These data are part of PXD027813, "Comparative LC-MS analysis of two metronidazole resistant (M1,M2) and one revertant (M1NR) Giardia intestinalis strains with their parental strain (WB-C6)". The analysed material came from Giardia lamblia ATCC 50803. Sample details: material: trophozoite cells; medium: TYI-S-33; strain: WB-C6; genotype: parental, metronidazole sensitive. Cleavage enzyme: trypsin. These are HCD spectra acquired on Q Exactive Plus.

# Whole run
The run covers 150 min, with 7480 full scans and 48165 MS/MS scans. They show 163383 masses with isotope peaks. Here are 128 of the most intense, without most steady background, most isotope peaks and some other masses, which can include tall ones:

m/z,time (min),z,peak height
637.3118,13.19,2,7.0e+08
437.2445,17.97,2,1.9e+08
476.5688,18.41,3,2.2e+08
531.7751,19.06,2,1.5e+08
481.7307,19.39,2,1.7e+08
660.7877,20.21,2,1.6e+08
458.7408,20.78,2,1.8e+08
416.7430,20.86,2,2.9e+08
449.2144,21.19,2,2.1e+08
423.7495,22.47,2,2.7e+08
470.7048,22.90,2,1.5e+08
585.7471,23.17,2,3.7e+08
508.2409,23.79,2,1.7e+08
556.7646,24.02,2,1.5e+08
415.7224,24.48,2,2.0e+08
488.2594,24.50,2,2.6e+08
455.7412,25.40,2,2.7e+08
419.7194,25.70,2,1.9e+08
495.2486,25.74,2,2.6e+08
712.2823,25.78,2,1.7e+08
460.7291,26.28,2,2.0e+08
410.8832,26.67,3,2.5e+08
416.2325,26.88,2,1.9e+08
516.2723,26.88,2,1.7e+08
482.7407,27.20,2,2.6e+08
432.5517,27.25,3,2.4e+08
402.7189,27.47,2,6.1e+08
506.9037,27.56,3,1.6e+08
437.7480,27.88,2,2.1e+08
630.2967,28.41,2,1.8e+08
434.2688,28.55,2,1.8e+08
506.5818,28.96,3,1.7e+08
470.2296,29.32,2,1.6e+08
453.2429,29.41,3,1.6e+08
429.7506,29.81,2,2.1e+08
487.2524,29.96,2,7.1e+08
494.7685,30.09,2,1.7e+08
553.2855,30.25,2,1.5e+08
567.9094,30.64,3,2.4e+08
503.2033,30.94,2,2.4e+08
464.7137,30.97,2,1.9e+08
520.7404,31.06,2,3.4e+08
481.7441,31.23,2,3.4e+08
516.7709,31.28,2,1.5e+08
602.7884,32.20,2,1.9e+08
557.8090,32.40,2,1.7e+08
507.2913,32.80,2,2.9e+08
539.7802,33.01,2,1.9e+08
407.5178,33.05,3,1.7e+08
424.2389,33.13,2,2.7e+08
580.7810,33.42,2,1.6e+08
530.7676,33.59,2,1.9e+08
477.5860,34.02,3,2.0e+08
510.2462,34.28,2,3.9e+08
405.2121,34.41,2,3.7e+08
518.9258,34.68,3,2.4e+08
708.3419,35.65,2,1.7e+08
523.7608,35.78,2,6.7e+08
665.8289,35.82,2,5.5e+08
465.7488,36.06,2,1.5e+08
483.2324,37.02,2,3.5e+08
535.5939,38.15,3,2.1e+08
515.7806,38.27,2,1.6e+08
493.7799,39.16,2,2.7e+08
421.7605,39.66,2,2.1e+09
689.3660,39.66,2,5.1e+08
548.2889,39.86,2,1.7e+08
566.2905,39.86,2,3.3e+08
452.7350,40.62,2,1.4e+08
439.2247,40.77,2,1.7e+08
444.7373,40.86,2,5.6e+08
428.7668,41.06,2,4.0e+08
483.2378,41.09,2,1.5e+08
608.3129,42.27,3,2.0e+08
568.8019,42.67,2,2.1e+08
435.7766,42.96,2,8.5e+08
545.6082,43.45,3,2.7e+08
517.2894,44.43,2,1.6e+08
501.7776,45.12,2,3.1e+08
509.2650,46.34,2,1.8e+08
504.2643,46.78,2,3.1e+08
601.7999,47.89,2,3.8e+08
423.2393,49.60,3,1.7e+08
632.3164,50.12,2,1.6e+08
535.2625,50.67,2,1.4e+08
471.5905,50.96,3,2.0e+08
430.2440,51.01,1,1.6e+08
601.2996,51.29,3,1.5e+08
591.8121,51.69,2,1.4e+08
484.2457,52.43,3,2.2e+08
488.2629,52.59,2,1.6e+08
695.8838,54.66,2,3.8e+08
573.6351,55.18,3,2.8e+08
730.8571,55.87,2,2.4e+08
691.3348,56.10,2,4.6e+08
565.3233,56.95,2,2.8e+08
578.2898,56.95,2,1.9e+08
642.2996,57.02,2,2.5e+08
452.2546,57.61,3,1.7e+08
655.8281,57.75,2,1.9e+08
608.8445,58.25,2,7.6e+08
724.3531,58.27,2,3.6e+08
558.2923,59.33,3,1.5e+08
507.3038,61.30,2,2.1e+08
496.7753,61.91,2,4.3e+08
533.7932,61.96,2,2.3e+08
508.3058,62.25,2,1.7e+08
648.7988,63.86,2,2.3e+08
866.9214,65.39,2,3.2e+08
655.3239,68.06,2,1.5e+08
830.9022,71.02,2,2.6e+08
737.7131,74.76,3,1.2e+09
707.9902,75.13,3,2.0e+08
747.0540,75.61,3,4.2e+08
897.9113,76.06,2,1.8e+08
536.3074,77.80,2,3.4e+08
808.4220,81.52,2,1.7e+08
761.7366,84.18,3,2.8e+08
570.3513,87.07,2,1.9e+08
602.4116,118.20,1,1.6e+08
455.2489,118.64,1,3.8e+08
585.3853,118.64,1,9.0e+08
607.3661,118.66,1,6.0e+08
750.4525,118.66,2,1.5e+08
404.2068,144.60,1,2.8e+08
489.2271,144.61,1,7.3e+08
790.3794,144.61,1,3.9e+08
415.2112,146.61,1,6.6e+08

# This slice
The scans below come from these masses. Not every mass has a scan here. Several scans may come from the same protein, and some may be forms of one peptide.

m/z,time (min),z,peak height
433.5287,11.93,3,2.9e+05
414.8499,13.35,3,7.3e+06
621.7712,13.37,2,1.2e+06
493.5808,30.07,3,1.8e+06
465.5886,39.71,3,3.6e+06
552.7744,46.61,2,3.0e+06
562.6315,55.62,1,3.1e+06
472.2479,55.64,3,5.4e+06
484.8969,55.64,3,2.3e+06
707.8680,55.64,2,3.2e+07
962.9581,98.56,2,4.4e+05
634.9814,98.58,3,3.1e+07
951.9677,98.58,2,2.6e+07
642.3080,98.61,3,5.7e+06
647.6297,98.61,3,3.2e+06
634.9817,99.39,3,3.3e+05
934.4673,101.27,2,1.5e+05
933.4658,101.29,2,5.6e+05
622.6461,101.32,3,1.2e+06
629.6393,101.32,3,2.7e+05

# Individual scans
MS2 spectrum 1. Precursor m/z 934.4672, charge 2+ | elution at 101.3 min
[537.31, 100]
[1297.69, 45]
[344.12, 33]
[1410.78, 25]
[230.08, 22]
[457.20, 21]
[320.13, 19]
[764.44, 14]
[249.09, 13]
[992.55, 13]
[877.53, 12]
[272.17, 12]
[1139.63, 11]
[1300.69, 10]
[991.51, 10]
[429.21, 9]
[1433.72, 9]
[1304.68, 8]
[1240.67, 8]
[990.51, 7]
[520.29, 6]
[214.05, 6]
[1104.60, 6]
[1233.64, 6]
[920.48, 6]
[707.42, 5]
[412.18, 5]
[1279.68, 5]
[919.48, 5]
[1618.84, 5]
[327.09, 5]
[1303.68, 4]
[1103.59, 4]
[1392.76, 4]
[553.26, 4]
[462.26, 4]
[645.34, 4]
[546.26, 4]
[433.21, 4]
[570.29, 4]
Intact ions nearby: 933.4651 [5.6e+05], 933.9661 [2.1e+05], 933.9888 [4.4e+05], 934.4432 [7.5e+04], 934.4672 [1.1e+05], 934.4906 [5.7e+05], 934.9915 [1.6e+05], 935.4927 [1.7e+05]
Best match: TM(ox)ALEAEIASLQESLDK via the M+3 peak [fairly confident, 90%]
Protein: Axoneme-associated protein GASP-180 (GL50803_0061565, A0A644EY22)
Peak labels:
b2: 249.09
b3: 320.13
b4: 433.21
y4: 462.26
y8: 919.48
y8 isotope: 920.48
y9: 990.51
y9 isotope: 991.51
y10: 1103.59
y10 isotope: 1104.60
y12: 1303.68
y12 isotope: 1304.68

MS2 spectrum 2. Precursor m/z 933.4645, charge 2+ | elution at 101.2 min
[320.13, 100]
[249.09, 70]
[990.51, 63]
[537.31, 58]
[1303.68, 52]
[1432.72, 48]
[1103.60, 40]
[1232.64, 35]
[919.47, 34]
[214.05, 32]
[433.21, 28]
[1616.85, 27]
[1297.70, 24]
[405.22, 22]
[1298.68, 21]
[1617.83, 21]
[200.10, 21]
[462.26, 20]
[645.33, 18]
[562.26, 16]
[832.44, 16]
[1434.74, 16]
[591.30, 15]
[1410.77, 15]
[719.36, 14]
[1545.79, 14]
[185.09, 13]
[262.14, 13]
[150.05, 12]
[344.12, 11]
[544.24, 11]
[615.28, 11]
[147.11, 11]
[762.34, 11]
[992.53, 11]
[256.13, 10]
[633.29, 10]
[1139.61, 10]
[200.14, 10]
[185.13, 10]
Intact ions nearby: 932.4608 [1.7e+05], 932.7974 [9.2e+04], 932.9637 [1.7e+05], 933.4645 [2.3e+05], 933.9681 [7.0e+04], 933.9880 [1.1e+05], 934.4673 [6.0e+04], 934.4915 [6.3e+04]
Best match: TM(ox)ALEAEIASLQESLDK via the M+1 peak [confident, 99%]
Protein: Axoneme-associated protein GASP-180 (GL50803_0061565, A0A644EY22)
Peak labels:
y1: 147.11
b2-CH4SO: 185.09
int(AL): 185.13
b2: 249.09
b3-CH4SO: 256.13
y2: 262.14
b3: 320.13
a4: 405.22
b4: 433.21
y4: 462.26
b5-H2O: 544.24
b5: 562.26
y5: 591.30
b6-H2O: 615.28
b6: 633.29
y6: 719.36
b7: 762.34
y7: 832.44
y8: 919.47
y9: 990.51
y10: 1103.60
y11: 1232.64
y12: 1303.68
y13: 1432.72
y14: 1545.79
y15: 1616.85

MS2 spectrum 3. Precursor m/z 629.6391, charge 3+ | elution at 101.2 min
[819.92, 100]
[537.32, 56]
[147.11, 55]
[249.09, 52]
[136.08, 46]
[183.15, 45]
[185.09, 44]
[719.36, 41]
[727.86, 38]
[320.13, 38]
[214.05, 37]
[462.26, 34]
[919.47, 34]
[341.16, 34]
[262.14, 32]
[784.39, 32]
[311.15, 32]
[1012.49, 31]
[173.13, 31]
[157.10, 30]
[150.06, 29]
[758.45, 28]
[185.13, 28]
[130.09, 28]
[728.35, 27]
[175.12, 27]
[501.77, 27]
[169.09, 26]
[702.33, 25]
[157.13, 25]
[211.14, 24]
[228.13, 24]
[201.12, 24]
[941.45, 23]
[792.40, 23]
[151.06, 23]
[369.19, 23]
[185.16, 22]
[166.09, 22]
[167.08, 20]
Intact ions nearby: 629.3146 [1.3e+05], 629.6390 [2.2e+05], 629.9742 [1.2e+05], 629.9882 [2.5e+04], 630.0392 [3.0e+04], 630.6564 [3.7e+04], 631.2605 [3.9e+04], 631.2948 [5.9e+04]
Best match: TM(ox)ALEAEIASLQESLDK and a sodium ion in place of a proton (+21.982 Da), position not fixed by the fragments [fairly confident, 90%]
Protein: Axoneme-associated protein GASP-180 (GL50803_0061565, A0A644EY22)
Peak labels:
y1-NH3: 130.09
y1: 147.11
b2-CH4SO: 185.09
b2: 249.09
y2: 262.14
b3: 320.13
y4: 462.26
y13++: 727.86
y14++: 784.39
y15++: 819.92
y8: 941.45
y9: 1012.49

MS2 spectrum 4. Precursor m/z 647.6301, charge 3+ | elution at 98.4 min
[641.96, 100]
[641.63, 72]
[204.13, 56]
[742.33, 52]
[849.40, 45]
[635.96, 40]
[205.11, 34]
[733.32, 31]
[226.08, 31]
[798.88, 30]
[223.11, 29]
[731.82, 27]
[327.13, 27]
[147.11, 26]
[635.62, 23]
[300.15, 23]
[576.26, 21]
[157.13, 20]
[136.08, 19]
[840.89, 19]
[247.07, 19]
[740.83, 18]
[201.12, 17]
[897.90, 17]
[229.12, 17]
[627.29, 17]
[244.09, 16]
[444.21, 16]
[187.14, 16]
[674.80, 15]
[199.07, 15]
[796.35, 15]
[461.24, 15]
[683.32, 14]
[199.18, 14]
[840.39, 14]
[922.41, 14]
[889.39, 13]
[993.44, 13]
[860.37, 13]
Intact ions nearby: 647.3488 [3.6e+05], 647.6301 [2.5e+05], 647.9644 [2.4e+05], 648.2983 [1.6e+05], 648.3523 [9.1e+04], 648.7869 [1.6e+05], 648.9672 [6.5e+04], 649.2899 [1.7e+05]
Best match: ENTITELQGLLDDQEGK with a calcium ion in place of two protons (+37.947 Da); the site is not settled [tentative, 40%]
Protein: Axoneme-associated protein GASP-180 (GL50803_0061565, A0A644EY22), if the peptide is right
Peak labels:
y1: 147.11
int(LD-CO): 201.12
y2: 204.13
b2-H2O: 226.08
int(LD): 229.12
b2: 244.09
b3-H2O: 327.13
y4-NH3: 444.21
y4: 461.24
y5: 576.26
prec-H2O+++: 641.63
prec-NH3+++: 641.96
y13-H2O++: 733.32
y13++: 742.33
y14++: 798.88
y15++: 849.40

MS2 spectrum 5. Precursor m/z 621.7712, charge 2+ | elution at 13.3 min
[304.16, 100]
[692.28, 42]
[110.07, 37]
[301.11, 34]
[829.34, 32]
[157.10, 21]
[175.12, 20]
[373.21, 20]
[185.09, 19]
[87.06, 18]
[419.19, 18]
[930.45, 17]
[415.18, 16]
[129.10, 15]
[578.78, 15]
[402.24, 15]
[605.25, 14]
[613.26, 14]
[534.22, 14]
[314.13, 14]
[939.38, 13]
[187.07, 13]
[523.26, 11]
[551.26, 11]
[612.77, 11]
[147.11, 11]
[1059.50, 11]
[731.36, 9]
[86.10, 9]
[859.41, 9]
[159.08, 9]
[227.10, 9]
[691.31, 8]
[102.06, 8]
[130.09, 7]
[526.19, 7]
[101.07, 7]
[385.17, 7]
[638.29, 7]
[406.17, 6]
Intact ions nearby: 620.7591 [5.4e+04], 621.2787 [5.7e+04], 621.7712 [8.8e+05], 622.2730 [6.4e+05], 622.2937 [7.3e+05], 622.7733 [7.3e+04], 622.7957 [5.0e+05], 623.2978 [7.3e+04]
Best match: DANLHSAN(deam)DER [confident, 99%]
Protein: Axoneme-associated protein GASP-180 (GL50803_0061565, A0A644EY22)
Peak labels:
imm. L/I: 86.10
imm. N: 87.06
imm. E: 102.06
imm. H: 110.07
a2: 159.08
y1: 175.12
b2: 187.07
b3: 301.11
y2: 304.16
y7-H2O++: 406.17
y7++: 415.18
y3: 419.19
a5: 523.26
y4: 534.22
b5: 551.26
y5: 605.25
prec-H2O++: 612.77
prec-NH3++: 613.26
b6: 638.29
b7-H2O: 691.31
y6: 692.28
y7: 829.34
b9: 939.38

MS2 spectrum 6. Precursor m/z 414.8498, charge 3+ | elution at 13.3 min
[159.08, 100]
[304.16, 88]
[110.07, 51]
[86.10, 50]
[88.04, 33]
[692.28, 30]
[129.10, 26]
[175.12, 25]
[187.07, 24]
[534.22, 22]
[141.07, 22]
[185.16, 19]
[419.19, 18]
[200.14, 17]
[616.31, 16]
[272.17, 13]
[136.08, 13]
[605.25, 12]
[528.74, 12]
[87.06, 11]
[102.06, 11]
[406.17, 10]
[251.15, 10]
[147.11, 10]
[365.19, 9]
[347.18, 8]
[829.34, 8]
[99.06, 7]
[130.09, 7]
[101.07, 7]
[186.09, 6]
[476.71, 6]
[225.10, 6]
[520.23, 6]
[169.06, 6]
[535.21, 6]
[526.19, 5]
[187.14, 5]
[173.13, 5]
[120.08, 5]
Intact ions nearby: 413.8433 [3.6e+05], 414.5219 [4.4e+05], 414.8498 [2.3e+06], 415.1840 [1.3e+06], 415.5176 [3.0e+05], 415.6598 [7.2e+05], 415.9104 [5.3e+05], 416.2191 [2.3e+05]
Same neutral mass as scan 5, at another charge and at about the same time. Recurring here: scan 5's b2, y1, y2, y3, y4, y5, y6 and y7.
Best match: DANLHSAN(deam)DER [confident, 99%]
Protein: Axoneme-associated protein GASP-180 (GL50803_0061565, A0A644EY22)
Peak labels:
imm. L/I: 86.10
imm. N: 87.06
a1: 88.04
imm. E: 102.06
imm. H: 110.07
a2: 159.08
b2-H2O: 169.06
y1: 175.12
int(AN): 186.09
b2: 187.07
int(HS): 225.10
int(LH): 251.15
y2: 304.16
int(NLH): 365.19
y7-H2O++: 406.17
y3: 419.19
y9-NH3++: 520.23
y9++: 528.74
y4: 534.22
y5: 605.25
y6: 692.28
y7: 829.34

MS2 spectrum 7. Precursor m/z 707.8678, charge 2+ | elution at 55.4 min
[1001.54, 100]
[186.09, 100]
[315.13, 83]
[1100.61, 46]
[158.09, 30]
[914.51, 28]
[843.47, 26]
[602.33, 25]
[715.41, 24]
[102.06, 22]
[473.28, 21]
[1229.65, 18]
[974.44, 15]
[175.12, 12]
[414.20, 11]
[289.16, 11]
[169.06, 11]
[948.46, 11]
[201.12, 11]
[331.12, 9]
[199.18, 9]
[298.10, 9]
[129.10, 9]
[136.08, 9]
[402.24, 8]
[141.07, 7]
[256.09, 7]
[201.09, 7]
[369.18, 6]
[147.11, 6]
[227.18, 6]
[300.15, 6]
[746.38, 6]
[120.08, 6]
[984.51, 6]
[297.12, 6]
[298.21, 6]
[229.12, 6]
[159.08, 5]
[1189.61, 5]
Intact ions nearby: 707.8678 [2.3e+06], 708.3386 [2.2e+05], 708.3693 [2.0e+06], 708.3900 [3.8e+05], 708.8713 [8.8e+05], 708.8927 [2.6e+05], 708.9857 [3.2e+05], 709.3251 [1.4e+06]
Best match: NAEVSAQIEALNR [confident, 99%]
Protein: Axoneme-associated protein GASP-180 (GL50803_0061565, A0A644EY22)
Peak labels:
imm. E: 102.06
int(SA-H2O): 141.07
a2: 158.09
int(SA): 159.08
b2-NH3: 169.06
y1: 175.12
b2: 186.09
int(AE): 201.09
int(EV-CO): 201.12
int(EV): 229.12
y2: 289.16
b3-H2O: 297.12
b3-NH3: 298.10
int(AEV): 300.15
b3: 315.13
y3: 402.24
b4: 414.20
y4: 473.28
y5: 602.33
y6: 715.41
y7: 843.47
y8: 914.51
y9-NH3: 984.51
y9: 1001.54
y10: 1100.61
y11: 1229.65

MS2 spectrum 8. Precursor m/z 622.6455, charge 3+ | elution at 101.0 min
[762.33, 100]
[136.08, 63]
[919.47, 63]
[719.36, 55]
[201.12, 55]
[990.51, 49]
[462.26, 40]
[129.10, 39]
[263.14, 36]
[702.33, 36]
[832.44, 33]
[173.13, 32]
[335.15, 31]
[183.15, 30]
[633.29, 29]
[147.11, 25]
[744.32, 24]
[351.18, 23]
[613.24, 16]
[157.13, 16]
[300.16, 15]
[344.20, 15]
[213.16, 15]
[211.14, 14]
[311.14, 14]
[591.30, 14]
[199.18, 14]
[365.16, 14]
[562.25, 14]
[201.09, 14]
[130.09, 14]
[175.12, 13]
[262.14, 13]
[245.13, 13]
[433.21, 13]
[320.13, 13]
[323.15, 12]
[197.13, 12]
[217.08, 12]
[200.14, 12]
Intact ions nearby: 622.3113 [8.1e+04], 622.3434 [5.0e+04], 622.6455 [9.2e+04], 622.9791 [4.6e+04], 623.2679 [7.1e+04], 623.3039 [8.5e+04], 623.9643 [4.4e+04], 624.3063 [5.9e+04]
Best match: TM(ox)ALEAEIASLQESLDK via the M+1 peak [confident, 99%]
Protein: Axoneme-associated protein GASP-180 (GL50803_0061565, A0A644EY22)
Peak labels:
y1-H2O: 129.10
y1-NH3: 130.09
y1: 147.11
int(SL-CO): 173.13
int(EA): 201.09
int(SL): 201.12
int(ES): 217.08
y2: 262.14
b3: 320.13
y6-H2O++: 351.18
b4: 433.21
y4: 462.26
b5: 562.25
y5: 591.30
b6: 633.29
y6-NH3: 702.33
y6: 719.36
b7-H2O: 744.32
b7: 762.33
y7: 832.44
y8: 919.47
y9: 990.51

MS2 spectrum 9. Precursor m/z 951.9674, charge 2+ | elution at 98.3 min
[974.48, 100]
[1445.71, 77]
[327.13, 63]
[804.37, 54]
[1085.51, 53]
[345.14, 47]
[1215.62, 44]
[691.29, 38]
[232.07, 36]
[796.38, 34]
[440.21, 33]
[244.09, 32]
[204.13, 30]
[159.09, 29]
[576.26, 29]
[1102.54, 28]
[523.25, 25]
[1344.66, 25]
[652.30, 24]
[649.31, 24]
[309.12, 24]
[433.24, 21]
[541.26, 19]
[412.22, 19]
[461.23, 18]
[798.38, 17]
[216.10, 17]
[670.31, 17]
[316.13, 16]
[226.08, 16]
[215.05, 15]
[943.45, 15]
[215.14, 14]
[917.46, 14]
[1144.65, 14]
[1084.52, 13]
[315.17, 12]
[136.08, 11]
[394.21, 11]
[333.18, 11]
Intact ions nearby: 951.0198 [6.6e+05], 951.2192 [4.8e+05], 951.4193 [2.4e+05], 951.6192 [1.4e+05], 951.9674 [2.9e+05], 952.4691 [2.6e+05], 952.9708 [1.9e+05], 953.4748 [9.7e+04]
Best match: ENTITELQGLLDDQEGK [confident, 99%]
Protein: Axoneme-associated protein GASP-180 (GL50803_0061565, A0A644EY22)
Peak labels:
y2: 204.13
int(TI): 215.14
a2: 216.10
b2-H2O: 226.08
b2: 244.09
y3-H2O: 315.17
b3-H2O: 327.13
y3: 333.18
b3: 345.14
b4-H2O: 440.21
y4: 461.23
b5-H2O: 541.26
y5: 576.26
b6-H2O: 670.31
y6: 691.29
y7: 804.37
y8: 917.46
prec-NH3++: 943.45
y9: 974.48
y10-NH3: 1085.51
y10: 1102.54
y11: 1215.62
y12: 1344.66
y13: 1445.71

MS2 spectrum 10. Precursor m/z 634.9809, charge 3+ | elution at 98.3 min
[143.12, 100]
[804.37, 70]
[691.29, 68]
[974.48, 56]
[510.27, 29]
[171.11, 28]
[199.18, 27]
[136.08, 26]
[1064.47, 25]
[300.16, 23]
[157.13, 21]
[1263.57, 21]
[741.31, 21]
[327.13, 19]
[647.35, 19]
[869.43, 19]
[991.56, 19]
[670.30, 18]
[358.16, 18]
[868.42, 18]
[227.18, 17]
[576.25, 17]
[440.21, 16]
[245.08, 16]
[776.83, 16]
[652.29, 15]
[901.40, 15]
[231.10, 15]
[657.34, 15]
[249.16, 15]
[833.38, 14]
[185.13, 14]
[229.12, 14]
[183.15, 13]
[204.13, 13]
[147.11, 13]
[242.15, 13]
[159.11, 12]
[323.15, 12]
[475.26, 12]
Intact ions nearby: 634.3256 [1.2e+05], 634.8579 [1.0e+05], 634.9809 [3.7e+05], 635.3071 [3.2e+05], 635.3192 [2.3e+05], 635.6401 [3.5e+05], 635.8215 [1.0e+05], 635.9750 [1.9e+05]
The same neutral mass as scan 9, in a different charge state and at about the same time. The peaks in common include scan 9's y2, y6, y7 and y9.
Best match: ENTITELQGLLDDQEGK [fairly confident, 90%]
Protein: Axoneme-associated protein GASP-180 (GL50803_0061565, A0A644EY22)
Peak labels:
y1: 147.11
y2: 204.13
b3-H2O: 327.13
b4-H2O: 440.21
b6-H2O: 670.30
y6: 691.29
y7: 804.37
y9: 974.48

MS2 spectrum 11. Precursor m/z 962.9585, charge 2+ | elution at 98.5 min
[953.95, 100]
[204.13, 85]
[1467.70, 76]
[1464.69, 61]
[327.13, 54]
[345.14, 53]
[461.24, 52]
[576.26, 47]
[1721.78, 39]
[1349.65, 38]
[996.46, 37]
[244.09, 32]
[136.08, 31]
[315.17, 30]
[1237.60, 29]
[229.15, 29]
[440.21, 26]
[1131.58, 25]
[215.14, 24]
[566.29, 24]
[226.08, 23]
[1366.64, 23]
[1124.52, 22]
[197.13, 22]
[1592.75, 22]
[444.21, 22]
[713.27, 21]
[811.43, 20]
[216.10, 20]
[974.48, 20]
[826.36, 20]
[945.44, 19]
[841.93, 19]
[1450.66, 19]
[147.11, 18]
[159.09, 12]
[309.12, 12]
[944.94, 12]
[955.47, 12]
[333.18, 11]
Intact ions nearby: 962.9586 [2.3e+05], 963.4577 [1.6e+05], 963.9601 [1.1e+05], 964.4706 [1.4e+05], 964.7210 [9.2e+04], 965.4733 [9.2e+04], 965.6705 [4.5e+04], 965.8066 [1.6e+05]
Against scan 10, this peptide measures about 21.98 Da heavier. The peaks in common include scan 10's y1 and y2. Moved by the same mass: scan 10's y6 to 713.27, y7 to 826.36, y9 to 996.46.
Best match: ENTITELQGLLDDQEGK with a sodium ion in place of a proton (+21.982 Da) (unlocalised) [fairly confident, 90%]
Protein: Axoneme-associated protein GASP-180 (GL50803_0061565, A0A644EY22)
Peak labels:
y1: 147.11
int(TI-H2O): 197.13
y2: 204.13
int(TI): 215.14
a2: 216.10
b2-H2O: 226.08
b2: 244.09
y3-H2O: 315.17
b3-H2O: 327.13
y3: 333.18
b3: 345.14
b4-H2O: 440.21
y4-NH3: 444.21
y4: 461.24
y5: 576.26
y6: 713.27
y7: 826.36
prec-H2O++: 953.95
y9: 996.46
y10: 1124.52
y11: 1237.60
b12: 1349.65
y12: 1366.64
y13-NH3: 1450.66
b13: 1464.69
y13: 1467.70
b14: 1592.75
b15: 1721.78

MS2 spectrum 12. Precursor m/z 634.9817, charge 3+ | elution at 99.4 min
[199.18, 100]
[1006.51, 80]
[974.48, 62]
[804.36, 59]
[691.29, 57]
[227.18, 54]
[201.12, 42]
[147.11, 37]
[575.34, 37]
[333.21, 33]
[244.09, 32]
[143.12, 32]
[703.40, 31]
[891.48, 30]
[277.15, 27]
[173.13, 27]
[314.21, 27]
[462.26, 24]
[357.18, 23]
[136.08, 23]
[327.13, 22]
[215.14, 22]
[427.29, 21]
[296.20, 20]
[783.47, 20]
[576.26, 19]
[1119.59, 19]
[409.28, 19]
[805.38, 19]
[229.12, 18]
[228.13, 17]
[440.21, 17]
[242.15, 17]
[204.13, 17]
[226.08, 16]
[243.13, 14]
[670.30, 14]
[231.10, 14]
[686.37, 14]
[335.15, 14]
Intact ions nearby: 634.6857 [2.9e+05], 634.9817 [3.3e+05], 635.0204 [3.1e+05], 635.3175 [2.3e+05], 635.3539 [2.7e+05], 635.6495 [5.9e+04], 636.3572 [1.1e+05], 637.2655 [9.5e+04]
The same precursor as scan 10. The peaks in common include that scan's y1, y2, y6 and y9.
Best match: ENTITELQGLLDDQEGK [fairly confident, 90%]
Protein: Axoneme-associated protein GASP-180 (GL50803_0061565, A0A644EY22)
Peak labels:
y1: 147.11
y2: 204.13
b2-H2O: 226.08
b2: 244.09
b3-H2O: 327.13
b4-H2O: 440.21
y5: 576.26
b6-H2O: 670.30
y6: 691.29
y9: 974.48

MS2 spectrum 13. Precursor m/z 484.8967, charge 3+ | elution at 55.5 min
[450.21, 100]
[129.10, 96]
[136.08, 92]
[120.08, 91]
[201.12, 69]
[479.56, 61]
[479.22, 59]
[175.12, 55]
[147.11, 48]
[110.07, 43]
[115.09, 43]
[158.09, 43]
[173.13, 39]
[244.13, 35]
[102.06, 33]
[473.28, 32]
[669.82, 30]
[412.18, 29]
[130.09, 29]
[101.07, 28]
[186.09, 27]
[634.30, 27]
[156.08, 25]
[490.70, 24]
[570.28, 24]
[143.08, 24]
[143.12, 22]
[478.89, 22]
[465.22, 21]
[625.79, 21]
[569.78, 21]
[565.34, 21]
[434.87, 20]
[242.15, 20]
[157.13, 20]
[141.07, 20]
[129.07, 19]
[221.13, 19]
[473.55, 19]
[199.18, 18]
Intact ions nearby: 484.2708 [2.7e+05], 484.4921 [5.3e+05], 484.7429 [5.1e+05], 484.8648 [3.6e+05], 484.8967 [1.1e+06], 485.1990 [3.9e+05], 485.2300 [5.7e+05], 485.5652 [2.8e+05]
Best match: NAEVSAQIEALNR with a calcium ion in place of two protons (+37.947 Da); the site is not settled [tentative, 40%]
Protein: Axoneme-associated protein GASP-180 (GL50803_0061565, A0A644EY22), if the peptide is right
Peak labels:
imm. Q: 101.07
imm. E: 102.06
a2: 158.09
y1: 175.12
b2: 186.09
y4: 473.28
prec-H2O+++: 478.89
prec-NH3+++: 479.22
prec-NH3+++ isotope: 479.56
y10++: 569.78
y10++ isotope: 570.28
y11-NH3++: 625.79
y11++: 634.30
y12++: 669.82

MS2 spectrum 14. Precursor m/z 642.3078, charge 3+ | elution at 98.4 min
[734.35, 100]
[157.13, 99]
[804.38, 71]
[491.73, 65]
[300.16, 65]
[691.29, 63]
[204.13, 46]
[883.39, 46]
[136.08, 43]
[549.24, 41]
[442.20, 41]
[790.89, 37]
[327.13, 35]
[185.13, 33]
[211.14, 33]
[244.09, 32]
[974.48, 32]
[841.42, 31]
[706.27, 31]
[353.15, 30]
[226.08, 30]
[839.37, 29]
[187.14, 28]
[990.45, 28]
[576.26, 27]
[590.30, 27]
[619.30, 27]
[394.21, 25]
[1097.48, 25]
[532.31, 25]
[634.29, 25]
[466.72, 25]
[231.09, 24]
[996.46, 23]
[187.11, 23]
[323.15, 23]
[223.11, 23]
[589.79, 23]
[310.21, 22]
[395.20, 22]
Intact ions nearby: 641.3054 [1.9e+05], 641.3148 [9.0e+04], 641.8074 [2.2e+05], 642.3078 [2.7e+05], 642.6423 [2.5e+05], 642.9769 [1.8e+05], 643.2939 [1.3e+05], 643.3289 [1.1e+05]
Same neutral mass and time as scan 11, whose b2, y2, y5 and y9 are here too. So it is probably the same peptide, although on its own this scan gives no match.
Best match: no confident match

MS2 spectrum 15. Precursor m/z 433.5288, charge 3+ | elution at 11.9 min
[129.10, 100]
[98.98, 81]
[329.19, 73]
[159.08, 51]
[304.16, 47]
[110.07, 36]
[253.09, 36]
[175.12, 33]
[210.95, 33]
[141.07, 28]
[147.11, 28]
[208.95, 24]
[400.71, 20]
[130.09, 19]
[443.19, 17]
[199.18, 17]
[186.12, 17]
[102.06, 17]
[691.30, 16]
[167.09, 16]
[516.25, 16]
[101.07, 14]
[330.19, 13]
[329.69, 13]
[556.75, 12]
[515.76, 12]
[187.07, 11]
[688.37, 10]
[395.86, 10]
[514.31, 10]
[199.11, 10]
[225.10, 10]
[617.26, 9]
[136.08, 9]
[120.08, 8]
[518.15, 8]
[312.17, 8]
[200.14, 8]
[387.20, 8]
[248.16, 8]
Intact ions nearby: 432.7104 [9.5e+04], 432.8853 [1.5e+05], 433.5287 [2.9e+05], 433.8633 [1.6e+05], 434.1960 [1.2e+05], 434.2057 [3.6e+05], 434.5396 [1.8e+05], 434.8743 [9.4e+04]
Compared with scan 5, this peptide measures about 56.04 Da heavier. The peaks in common include scan 5's b2, y1 and y2. Moved by the same mass, divided by the ion's charge: scan 5's y7++ to 443.19.
Best match: DANLH(cam)SANDER [fairly confident, 90%]
Protein: Axoneme-associated protein GASP-180 (GL50803_0061565, A0A644EY22)
Peak labels:
imm. E: 102.06
imm. H: 110.07
a2: 159.08
y1: 175.12
b2: 187.07
y2: 304.16
y7++: 443.19
y9++: 556.75
y6: 691.30

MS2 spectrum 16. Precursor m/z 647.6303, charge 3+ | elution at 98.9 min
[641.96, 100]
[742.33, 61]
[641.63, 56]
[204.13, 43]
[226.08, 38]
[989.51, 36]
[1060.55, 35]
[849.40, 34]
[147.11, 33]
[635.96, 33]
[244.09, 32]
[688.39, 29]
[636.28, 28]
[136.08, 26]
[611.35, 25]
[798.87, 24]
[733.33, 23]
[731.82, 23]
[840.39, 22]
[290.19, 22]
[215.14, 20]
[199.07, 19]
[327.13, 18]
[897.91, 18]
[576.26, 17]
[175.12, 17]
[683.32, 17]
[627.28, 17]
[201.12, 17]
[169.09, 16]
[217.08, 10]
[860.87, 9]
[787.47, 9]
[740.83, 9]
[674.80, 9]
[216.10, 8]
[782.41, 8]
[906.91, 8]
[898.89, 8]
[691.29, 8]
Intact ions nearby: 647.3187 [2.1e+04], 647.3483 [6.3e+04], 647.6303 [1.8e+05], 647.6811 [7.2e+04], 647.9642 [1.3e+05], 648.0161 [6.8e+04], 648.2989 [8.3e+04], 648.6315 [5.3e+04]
Best match: ENTITELQGLLDDQEGK, carrying a calcium ion in place of two protons (+37.947 Da) at an undetermined site [tentative, 40%]
Protein: Axoneme-associated protein GASP-180 (GL50803_0061565, A0A644EY22), if the peptide is right
Peak labels:
y1: 147.11
y2: 204.13
int(TI): 215.14
a2: 216.10
b2-H2O: 226.08
b2: 244.09
b3-H2O: 327.13
y5: 576.26
y11++: 627.28
prec-H2O+++: 641.63
prec-NH3+++: 641.96
y13-H2O++: 733.33
y13++: 742.33
y14++: 798.87
y15-H2O++: 840.39
y15++: 849.40
y16-NH3++: 897.91

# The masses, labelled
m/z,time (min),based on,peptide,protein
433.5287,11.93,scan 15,DANLH(cam)SANDER,Axoneme-associated protein GASP-180 (A0A644EY22)
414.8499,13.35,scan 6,DANLHSAN(deam)DER,Axoneme-associated protein GASP-180 (A0A644EY22)
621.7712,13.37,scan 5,DANLHSAN(deam)DER,Axoneme-associated protein GASP-180 (A0A644EY22)
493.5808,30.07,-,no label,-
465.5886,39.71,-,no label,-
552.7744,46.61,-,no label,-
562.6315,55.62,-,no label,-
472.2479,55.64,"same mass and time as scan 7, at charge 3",NAEVSAQIEALNR,Axoneme-associated protein GASP-180 (A0A644EY22)
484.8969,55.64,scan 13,"NAEVSAQIEALNR and a calcium ion in place of two protons (+37.947 Da), position not fixed by the fragments (only a guess)","Axoneme-associated protein GASP-180 (A0A644EY22), if the peptide is right"
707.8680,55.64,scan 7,NAEVSAQIEALNR,Axoneme-associated protein GASP-180 (A0A644EY22)
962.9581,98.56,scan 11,ENTITELQGLLDDQEGK with a sodium ion in place of a proton (+21.982 Da) (unlocalised),Axoneme-associated protein GASP-180 (A0A644EY22)
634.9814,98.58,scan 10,ENTITELQGLLDDQEGK,Axoneme-associated protein GASP-180 (A0A644EY22)
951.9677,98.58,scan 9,ENTITELQGLLDDQEGK,Axoneme-associated protein GASP-180 (A0A644EY22)
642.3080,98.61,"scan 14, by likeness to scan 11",ENTITELQGLLDDQEGK with a sodium ion in place of a proton (+21.982 Da) (unlocalised),Axoneme-associated protein GASP-180 (A0A644EY22)
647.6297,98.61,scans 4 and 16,"ENTITELQGLLDDQEGK, carrying a calcium ion in place of two protons (+37.947 Da) at an undetermined site (only a guess)","Axoneme-associated protein GASP-180 (A0A644EY22), if the peptide is right"
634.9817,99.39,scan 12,ENTITELQGLLDDQEGK,Axoneme-associated protein GASP-180 (A0A644EY22)
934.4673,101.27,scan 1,TM(ox)ALEAEIASLQESLDK via the M+3 peak,Axoneme-associated protein GASP-180 (A0A644EY22)
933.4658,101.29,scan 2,TM(ox)ALEAEIASLQESLDK via the M+1 peak,Axoneme-associated protein GASP-180 (A0A644EY22)
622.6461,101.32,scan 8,TM(ox)ALEAEIASLQESLDK via the M+1 peak,Axoneme-associated protein GASP-180 (A0A644EY22)
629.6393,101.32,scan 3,TM(ox)ALEAEIASLQESLDK with a sodium ion in place of a proton (+21.982 Da) (unlocalised),Axoneme-associated protein GASP-180 (A0A644EY22)

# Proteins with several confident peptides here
- Scans 1, 2, 3, 5, 6, 7, 8, 9, 10, 11, 12 and 15: 4 peptides of Axoneme-associated protein GASP-180 (GL50803_0061565, A0A644EY22). These scans cover residues 1511-1540 and 1547-1574 of its 1627 residues. Scans 4, 13 and 16 may belong here too.